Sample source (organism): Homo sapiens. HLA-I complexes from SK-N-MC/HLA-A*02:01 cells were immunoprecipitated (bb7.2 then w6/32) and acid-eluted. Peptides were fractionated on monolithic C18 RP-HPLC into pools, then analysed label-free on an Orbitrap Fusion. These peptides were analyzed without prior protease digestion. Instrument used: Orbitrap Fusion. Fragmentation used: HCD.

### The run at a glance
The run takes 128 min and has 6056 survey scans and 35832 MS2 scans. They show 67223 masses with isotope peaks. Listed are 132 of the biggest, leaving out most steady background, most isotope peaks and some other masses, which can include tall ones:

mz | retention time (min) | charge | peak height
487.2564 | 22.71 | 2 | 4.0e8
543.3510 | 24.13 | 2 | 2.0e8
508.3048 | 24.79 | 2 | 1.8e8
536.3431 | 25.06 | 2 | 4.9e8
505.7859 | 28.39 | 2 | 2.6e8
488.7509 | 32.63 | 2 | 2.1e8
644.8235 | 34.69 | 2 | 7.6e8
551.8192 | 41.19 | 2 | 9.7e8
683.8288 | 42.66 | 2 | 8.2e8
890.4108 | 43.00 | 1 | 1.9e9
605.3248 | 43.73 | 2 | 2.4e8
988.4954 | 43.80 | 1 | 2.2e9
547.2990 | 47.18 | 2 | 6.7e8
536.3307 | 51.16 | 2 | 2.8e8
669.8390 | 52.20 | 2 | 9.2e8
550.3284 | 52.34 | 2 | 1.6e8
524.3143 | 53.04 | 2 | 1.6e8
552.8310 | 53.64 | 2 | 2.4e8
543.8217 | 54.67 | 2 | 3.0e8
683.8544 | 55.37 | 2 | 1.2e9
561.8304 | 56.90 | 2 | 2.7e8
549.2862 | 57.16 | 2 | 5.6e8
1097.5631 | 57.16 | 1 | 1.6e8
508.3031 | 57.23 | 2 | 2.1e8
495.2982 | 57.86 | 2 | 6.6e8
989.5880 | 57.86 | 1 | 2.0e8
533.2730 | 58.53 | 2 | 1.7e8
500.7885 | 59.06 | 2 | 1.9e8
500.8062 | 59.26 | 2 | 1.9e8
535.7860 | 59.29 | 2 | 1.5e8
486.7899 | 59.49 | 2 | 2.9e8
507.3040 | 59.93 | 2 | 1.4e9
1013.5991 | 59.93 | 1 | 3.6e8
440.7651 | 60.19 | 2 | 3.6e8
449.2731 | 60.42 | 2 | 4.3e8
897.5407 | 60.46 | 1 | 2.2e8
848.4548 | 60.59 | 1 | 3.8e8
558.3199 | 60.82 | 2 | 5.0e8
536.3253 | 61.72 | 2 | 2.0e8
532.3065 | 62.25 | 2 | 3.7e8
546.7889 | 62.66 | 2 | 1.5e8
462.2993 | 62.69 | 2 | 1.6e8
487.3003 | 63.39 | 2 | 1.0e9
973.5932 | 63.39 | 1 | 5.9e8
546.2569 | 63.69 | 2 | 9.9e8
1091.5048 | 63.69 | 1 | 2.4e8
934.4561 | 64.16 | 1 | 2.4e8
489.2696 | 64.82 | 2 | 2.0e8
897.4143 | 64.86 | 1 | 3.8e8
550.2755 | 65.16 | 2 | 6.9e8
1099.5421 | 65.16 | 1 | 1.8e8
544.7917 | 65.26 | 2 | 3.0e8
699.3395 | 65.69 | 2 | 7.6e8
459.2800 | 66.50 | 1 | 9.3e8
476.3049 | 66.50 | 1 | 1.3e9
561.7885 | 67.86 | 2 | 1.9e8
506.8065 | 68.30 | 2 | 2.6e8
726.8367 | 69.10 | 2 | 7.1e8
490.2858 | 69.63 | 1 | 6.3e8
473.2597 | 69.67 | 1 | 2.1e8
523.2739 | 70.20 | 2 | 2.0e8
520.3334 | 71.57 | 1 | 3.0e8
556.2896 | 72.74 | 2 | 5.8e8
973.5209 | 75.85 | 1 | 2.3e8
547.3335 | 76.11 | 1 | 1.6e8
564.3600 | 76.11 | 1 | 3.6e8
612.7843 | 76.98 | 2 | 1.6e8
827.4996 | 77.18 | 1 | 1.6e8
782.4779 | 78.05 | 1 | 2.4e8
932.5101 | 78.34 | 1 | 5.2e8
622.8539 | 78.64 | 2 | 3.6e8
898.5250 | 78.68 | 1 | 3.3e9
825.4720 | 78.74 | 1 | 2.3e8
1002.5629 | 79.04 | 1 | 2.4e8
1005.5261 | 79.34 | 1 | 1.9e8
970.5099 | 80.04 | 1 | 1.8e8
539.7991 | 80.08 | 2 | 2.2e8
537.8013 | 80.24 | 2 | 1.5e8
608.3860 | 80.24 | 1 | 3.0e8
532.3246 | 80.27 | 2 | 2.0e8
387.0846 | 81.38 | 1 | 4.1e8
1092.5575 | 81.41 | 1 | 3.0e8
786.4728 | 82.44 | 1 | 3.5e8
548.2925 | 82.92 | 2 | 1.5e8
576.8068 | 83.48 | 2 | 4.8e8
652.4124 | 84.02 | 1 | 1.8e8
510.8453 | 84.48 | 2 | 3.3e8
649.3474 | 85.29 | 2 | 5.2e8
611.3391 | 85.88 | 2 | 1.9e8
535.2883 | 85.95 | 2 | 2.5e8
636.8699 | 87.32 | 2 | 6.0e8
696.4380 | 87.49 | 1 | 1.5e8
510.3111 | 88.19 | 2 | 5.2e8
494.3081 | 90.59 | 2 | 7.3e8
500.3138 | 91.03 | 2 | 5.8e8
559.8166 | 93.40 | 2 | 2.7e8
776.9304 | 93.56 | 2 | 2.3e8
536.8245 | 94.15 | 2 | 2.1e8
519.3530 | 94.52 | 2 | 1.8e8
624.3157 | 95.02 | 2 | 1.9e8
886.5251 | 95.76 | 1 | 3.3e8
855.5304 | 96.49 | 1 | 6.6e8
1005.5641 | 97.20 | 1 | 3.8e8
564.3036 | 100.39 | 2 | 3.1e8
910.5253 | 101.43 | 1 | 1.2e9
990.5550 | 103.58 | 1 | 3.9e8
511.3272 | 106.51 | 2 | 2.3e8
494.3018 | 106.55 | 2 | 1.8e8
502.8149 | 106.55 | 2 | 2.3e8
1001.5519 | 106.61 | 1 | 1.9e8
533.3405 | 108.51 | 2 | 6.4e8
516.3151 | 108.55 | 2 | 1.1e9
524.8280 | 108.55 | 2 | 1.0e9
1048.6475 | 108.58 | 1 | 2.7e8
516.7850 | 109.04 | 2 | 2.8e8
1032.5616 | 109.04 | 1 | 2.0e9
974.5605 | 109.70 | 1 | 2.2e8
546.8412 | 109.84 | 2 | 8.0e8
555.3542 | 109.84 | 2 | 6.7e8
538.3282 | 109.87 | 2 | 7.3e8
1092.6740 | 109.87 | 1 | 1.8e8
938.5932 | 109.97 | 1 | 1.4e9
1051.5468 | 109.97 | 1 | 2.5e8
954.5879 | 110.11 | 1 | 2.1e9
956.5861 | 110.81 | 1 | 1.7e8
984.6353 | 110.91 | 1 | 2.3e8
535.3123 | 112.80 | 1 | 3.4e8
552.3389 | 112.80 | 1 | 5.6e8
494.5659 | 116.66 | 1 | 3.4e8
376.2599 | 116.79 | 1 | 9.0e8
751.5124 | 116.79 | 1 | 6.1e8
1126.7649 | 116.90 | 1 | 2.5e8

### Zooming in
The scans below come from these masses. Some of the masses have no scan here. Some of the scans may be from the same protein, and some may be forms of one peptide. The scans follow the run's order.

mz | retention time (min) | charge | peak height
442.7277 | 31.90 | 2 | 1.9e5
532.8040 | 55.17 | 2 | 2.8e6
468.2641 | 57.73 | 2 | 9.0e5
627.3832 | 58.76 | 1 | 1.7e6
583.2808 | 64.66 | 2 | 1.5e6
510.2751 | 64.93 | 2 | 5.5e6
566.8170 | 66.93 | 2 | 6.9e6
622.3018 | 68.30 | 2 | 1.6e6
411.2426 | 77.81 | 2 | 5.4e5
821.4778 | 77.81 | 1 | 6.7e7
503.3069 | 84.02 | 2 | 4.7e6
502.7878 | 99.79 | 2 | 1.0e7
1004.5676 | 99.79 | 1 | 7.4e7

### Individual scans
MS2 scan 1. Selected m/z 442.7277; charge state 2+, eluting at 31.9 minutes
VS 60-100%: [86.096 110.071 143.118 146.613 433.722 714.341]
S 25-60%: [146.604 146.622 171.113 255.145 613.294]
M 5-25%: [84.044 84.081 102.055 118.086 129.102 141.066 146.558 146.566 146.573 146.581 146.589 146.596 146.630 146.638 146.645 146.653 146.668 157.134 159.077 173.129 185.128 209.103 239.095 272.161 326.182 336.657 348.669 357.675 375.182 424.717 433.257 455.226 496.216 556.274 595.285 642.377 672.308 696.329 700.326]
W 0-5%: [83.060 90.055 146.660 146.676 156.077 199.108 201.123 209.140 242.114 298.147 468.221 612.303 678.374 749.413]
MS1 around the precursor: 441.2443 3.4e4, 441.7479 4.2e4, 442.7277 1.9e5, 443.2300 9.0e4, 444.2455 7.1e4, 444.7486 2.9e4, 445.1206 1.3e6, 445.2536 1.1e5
Ions assigned: 84.044 (imm E-H2O); 86.096 (imm L/I); 102.055 (imm E); 110.071 (imm H); 118.086 (y1); 141.066 (int TG-H2O); 143.118 (a2); 159.077 (int TG); 171.113 (b2); 209.103 (int AH); 255.145 (y2); 272.161 (b3); 298.147 (y6-H2O 2+); 326.182 (y3); 348.669 (y7-H2O 2+); 357.675 (y7 2+); 375.182 (b8-H2O 2+); 433.722 (precursor-H2O 2+); 455.226 (y4); 556.274 (y5); 595.285 (y6-H2O); 612.303 (b7-H2O); 613.294 (y6); 696.329 (y7-H2O); 714.341 (y7)
Match: GLTGTEAHV, probability 99%

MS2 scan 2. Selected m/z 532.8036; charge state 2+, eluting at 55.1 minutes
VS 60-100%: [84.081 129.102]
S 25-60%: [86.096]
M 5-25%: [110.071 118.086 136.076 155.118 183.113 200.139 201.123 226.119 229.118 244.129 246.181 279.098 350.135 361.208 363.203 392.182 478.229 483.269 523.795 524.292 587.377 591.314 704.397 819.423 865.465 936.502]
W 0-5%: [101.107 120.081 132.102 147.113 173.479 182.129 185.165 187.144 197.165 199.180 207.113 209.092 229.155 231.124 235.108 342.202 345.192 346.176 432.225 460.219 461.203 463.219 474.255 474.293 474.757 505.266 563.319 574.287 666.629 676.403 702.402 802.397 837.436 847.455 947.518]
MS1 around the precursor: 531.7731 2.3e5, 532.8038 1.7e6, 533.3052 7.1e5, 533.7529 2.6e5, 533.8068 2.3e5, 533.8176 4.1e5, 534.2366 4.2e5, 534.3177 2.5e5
Ions assigned: 84.081 (imm K-NH3); 86.096 (imm L/I); 101.107 (a1); 118.086 (y1); 136.076 (imm Y); 182.129 (b2-H2O); 183.113 (b2-NH3); 200.139 (b2); 229.155 (y2-NH3); 246.181 (y2); 342.202 (int DLL); 345.192 (b3-H2O); 346.176 (b3-NH3); 350.135 (int AYD); 361.208 (y3); 363.203 (b3); 392.182 (int YDL); 460.219 (b4-H2O); 461.203 (b4-NH3); 463.219 (int AYDL); 474.293 (y4); 478.229 (b4); 505.266 (int YDLL); 523.795 (precursor-H2O 2+); 524.292 (precursor-NH3 2+); 563.319 (a5); 574.287 (b5-NH3); 587.377 (y5); 591.314 (b5); 676.403 (a6); 702.402 (y6); 704.397 (b6); 802.397 (b7-NH3); 819.423 (b7); 847.455 (y7-H2O); 865.465 (y7); 936.502 (y8); 947.518 (b8)
Match: KAYDLLDKV, probability 99%

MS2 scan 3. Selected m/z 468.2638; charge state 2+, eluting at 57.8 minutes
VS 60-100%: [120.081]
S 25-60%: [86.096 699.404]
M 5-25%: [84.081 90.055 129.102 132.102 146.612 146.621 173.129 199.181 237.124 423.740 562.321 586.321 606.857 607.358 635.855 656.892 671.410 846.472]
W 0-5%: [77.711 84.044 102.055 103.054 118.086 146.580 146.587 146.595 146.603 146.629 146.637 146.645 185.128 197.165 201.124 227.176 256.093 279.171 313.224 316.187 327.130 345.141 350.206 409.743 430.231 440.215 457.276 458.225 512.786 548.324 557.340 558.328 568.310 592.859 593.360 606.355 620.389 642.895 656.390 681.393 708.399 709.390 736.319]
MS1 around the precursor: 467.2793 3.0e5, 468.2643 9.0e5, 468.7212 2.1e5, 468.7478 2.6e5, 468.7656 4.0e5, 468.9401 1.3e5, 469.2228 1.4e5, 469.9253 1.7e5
Ions assigned: 84.044 (imm E-H2O); 84.081 (imm K-NH3); 86.096 (imm L/I); 90.055 (y1); 102.055 (imm E); 120.081 (imm F); 185.128 (int LA); 237.124 (y2); 313.224 (b3); 345.141 (int AGSE); 350.206 (y3); 423.740 (b8 2+); 457.276 (b5); 558.328 (a6); 568.310 (b6-H2O); 586.321 (b6); 671.410 (a7); 681.393 (b7-H2O); 699.404 (b7); 846.472 (b8)
Match: KLAGSELFA, probability 99%

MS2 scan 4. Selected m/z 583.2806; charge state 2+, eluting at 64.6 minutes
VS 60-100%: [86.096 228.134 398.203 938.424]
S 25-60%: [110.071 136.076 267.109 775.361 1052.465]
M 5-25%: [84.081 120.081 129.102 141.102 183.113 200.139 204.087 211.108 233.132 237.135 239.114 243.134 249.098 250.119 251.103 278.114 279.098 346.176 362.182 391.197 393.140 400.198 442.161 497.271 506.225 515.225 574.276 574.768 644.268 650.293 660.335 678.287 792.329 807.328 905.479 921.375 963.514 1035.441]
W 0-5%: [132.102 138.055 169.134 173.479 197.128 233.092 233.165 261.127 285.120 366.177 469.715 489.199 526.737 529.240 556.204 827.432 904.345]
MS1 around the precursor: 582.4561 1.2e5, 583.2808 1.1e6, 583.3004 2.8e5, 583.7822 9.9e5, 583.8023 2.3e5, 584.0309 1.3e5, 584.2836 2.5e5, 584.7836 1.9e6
Ions assigned: 86.096 (imm L/I); 110.071 (imm H); 132.102 (y1); 136.076 (imm Y); 200.139 (a2); 211.108 (b2-NH3); 228.134 (b2); 237.135 (int VH); 239.114 (int HE-CO); 243.134 (y2-H2O); 249.098 (int HE-H2O); 250.119 (int NY-CO); 251.103 (int YD-CO); 267.109 (int HE); 278.114 (int NY); 279.098 (int YD); 366.177 (int VHE); 391.197 (b3); 393.140 (int NYD); 398.203 (y3); 400.198 (int YVH); 442.161 (int YDY); 469.715 (y7 2+); 489.199 (b4-NH3); 497.271 (y4); 506.225 (b4); 515.225 (int DYVH); 526.737 (y8 2+); 529.240 (int YVHE); 556.204 (int NYDY); 574.276 (precursor-H2O 2+); 574.768 (precursor-NH3 2+); 660.335 (y5); 775.361 (y6); 938.424 (y7); 1035.441 (y8-NH3); 1052.465 (y8)
Match: INYDYVHEL, probability 99%

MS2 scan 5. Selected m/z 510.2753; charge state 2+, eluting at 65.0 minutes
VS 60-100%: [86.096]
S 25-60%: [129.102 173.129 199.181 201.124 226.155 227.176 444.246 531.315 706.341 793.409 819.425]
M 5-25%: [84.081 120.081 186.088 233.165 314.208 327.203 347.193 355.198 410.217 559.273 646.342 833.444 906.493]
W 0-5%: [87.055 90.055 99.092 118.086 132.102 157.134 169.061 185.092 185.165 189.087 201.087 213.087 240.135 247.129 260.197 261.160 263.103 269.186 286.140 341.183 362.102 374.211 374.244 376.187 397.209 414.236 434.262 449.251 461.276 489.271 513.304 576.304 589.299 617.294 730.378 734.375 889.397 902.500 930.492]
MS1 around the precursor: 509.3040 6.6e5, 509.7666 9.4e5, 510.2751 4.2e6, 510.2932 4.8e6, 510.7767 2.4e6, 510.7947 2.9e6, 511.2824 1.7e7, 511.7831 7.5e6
Ions assigned: 84.081 (imm K-NH3); 86.096 (imm L/I); 90.055 (y1); 120.081 (imm F); 173.129 (a2); 185.092 (int DP-CO); 199.181 (int LL-CO); 201.087 (y2-H2O); 201.124 (b2); 213.087 (int DP); 226.155 (int PK); 227.176 (int LL); 233.165 (int LF-CO); 261.160 (int LF); 263.103 (int FD); 314.208 (b3); 341.183 (int DPK); 347.193 (y3); 355.198 (int PKE); 374.244 (int LLF); 376.187 (int LFD); 410.217 (y7 2+); 444.246 (y4); 461.276 (b4); 489.271 (int LLFD); 559.273 (y5); 576.304 (b5); 706.341 (y6); 819.425 (y7); 902.500 (a8); 930.492 (b8)
Match: SLLFDPKEA, probability 99%

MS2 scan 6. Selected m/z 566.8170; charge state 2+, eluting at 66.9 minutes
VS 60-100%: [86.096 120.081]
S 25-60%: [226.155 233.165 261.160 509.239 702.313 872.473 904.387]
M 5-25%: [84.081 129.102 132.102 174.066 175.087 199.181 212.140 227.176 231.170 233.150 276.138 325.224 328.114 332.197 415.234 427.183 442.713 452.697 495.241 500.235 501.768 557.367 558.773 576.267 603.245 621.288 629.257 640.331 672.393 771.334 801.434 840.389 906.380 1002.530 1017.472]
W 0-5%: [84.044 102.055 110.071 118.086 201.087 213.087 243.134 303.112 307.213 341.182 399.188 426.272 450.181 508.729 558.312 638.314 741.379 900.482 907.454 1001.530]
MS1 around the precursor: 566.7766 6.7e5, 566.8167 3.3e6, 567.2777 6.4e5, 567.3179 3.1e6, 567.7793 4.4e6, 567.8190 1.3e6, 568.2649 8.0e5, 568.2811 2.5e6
Ions assigned: 84.044 (imm E-H2O); 84.081 (imm K-NH3); 86.096 (imm L/I); 102.055 (imm E); 120.081 (imm F); 132.102 (y1); 201.087 (int AE); 213.087 (int DP); 226.155 (int PK); 233.150 (y2); 233.165 (a2); 261.160 (b2); 325.224 (int PKV); 332.197 (b3); 341.182 (int DPK); 426.272 (int PKVT); 557.367 (y5); 576.267 (b5); 672.393 (y6); 801.434 (y7); 872.473 (y8); 900.482 (b8); 1001.530 (b9)
Match: FLAEDPKVTL, probability 99%

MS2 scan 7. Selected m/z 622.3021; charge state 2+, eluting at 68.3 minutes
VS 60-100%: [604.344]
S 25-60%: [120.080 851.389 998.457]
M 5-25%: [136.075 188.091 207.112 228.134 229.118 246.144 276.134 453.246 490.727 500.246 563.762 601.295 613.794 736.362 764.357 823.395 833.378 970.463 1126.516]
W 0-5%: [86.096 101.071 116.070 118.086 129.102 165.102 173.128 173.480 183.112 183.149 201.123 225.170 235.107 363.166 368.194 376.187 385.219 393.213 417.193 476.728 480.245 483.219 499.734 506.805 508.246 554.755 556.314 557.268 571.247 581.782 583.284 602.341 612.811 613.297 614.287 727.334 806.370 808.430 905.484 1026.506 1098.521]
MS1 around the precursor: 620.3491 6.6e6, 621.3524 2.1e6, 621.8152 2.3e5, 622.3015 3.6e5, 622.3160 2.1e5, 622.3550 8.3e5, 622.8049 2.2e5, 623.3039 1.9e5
Ions assigned: 86.096 (imm L/I); 101.071 (imm Q); 118.086 (y1); 120.080 (imm F); 136.075 (imm Y); 207.112 (int SF-CO); 228.134 (y2-H2O); 229.118 (y2-NH3); 235.107 (int SF); 246.144 (y2); 276.134 (int FQ); 363.166 (int SFQ); 368.194 (b3-NH3); 376.187 (y3-NH3); 385.219 (b3); 393.213 (y3); 417.193 (b7-H2O 2+); 480.245 (y4); 483.219 (b4-NH3); 490.727 (b8-H2O 2+); 499.734 (b8 2+); 500.246 (b4); 554.755 (b9-H2O 2+); 563.762 (b9 2+); 583.284 (b5-H2O); 601.295 (b5); 613.297 (precursor-H2O 2+); 613.794 (precursor-NH3 2+); 727.334 (y6-NH3); 736.362 (a6); 764.357 (b6); 823.395 (a7); 833.378 (b7-H2O); 851.389 (b7); 970.463 (a8); 998.457 (b8); 1098.521 (a9); 1126.516 (b9)
Match: RLDDTYSFQV, probability 99%

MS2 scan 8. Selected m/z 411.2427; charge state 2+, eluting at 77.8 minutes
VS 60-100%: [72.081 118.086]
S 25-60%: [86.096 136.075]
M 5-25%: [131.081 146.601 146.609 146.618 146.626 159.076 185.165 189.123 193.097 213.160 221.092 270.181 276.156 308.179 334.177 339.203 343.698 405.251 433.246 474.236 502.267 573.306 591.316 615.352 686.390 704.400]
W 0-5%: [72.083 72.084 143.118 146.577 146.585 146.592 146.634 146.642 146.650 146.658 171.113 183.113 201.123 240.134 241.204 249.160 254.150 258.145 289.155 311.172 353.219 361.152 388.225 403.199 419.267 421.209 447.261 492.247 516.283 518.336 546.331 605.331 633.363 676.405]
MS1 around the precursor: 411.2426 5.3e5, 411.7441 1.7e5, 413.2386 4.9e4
Ions assigned: 72.081 (imm V); 86.096 (imm L/I); 118.086 (y1); 131.081 (int SA-CO); 136.075 (imm Y); 159.076 (int SA); 171.113 (y2-H2O); 183.113 (int IS-H2O); 185.165 (a2); 189.123 (y2); 193.097 (int GY-CO); 201.123 (int IS); 213.160 (b2); 221.092 (int GY); 258.145 (y3-H2O); 270.181 (b3); 276.156 (y3); 334.177 (int LGY); 405.251 (a4); 421.209 (int GYIS); 433.246 (b4); 447.261 (int LGYI); 518.336 (a5); 546.331 (b5); 591.316 (y6-H2O); 615.352 (b6-H2O); 633.363 (b6); 676.405 (a7); 686.390 (b7-H2O); 704.400 (b7)
Match: VLGYISAV, probability 99%

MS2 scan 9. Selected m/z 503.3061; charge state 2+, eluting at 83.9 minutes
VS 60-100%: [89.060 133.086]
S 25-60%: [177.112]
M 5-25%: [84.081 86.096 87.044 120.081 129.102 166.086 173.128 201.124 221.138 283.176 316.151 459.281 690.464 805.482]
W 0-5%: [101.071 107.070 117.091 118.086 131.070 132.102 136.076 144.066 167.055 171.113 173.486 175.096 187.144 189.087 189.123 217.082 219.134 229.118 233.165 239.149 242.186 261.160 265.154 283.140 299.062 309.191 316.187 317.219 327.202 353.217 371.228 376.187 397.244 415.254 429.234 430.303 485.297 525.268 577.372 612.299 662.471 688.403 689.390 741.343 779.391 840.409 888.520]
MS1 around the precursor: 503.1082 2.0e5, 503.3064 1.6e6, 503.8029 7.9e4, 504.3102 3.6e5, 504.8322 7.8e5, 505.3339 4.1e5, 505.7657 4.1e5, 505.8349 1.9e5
Ions assigned: 84.081 (imm K-NH3); 86.096 (imm L/I); 118.086 (y1); 120.081 (imm F); 171.113 (y2-H2O); 173.128 (a2); 189.123 (y2); 201.124 (b2); 316.151 (b3); 317.219 (y3); 429.234 (b4); 430.303 (y4); 577.372 (y5); 689.390 (b6); 805.482 (y7); 888.520 (b8)
Match: SLDIFIKAV, probability 90%

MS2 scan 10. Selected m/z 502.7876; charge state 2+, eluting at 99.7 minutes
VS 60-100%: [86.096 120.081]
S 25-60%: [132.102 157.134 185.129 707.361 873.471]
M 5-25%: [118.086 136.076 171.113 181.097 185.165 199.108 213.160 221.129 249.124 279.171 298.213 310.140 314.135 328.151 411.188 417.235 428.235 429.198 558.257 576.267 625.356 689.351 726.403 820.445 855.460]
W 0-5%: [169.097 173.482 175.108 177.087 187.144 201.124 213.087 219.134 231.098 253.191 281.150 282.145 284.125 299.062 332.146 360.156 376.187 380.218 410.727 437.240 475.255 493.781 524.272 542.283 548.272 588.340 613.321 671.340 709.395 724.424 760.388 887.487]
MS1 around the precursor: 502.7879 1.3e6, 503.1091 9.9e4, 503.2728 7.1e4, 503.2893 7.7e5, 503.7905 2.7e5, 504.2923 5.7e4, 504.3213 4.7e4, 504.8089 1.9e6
Ions assigned: 86.096 (imm L/I); 120.081 (imm F); 132.102 (y1); 157.134 (a2); 171.113 (int PT-CO); 181.097 (int PT-H2O); 185.129 (b2); 199.108 (int PT); 213.087 (int TE-H2O); 221.129 (int TF-CO); 231.098 (int TE); 249.124 (int TF); 279.171 (y2); 298.213 (b3); 310.140 (int PTE-H2O); 314.135 (int TET-H2O); 328.151 (int PTE); 332.146 (int TET); 380.218 (y3); 429.198 (int PTET); 493.781 (precursor-H2O 2+); 576.267 (int PTETF); 625.356 (b6); 689.351 (y6-H2O); 707.361 (y6); 726.403 (b7); 820.445 (y7); 855.460 (b8-H2O); 873.471 (b8)
Match: ALLPTETFI, probability 99%
Further peaks fit a co-eluting peptide: VIFDLPTTV/2 at m/z 502.79, with 118.086 (y1); 213.160 (b2); 219.134 (y2); 417.235 (y4); 475.255 (b4); 588.340 (b5); 887.487 (b8)

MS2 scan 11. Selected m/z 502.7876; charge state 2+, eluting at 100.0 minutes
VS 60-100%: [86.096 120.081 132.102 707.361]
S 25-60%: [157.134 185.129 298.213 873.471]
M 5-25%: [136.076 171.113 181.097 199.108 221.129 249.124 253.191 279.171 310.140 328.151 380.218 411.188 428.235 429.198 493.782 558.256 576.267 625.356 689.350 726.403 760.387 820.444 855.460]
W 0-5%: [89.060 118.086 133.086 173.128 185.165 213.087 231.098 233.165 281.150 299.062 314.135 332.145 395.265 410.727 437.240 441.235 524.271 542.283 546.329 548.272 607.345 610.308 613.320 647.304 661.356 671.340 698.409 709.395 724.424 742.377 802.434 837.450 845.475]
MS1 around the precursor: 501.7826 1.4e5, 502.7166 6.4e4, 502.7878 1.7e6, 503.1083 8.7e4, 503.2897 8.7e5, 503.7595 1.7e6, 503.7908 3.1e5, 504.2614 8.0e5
Same precursor as scan 10 and at about the same time. Recurring here: scan 10's b6, b7, b8, y1, y2, y3, y6 and y7.
Ions assigned: 86.096 (imm L/I); 120.081 (imm F); 132.102 (y1); 157.134 (a2); 171.113 (int PT-CO); 181.097 (int PT-H2O); 185.129 (b2); 199.108 (int PT); 213.087 (int TE-H2O); 221.129 (int TF-CO); 231.098 (int TE); 249.124 (int TF); 279.171 (y2); 298.213 (b3); 310.140 (int PTE-H2O); 314.135 (int TET-H2O); 328.151 (int PTE); 332.145 (int TET); 380.218 (y3); 395.265 (b4); 429.198 (int PTET); 441.235 (int LPTE); 493.782 (precursor-H2O 2+); 576.267 (int PTETF); 607.345 (b6-H2O); 610.308 (y5); 625.356 (b6); 689.350 (y6-H2O); 698.409 (a7); 707.361 (y6); 726.403 (b7); 802.434 (y7-H2O); 820.444 (y7); 845.475 (a8); 855.460 (b8-H2O); 873.471 (b8)
Match: ALLPTETFI, probability 99%

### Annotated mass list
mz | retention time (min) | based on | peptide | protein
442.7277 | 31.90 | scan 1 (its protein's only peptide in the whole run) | GLTGTEAHV | SOCS6 (rests on one peptide)
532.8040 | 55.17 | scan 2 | KAYDLLDKV | HEATR1
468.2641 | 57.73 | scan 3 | KLAGSELFA | ZC3H13
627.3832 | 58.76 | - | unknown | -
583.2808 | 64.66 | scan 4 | INYDYVHEL | ZC3H13
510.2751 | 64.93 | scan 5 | SLLFDPKEA | HEATR1
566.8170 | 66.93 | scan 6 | FLAEDPKVTL | APOBEC3G
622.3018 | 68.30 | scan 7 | RLDDTYSFQV | HEATR1
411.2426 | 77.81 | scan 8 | VLGYISAV | HEATR1
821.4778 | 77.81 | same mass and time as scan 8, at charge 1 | VLGYISAV | HEATR1
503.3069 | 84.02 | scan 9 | SLDIFIKAV | HEATR1
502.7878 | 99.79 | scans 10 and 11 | ALLPTETFI | HEATR1
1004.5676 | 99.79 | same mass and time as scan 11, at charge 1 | ALLPTETFI | HEATR1

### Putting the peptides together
- Scans 2, 5, 7, 8, 9, 10 and 11: 6 peptides of HEAT repeat-containing protein 1 (HEATR1, Q9H583). These scans cover residues 28-36, 1081-1089, 1336-1345, 1554-1561, 1583-1591 and 1593-1601 of its 2144 residues.
- Scans 3 and 4: 2 peptides of Zinc finger CCCH domain-containing protein 13 (ZC3H13, Q5T200). These scans cover residues 156-164 and 1535-1543 of its 1668 residues.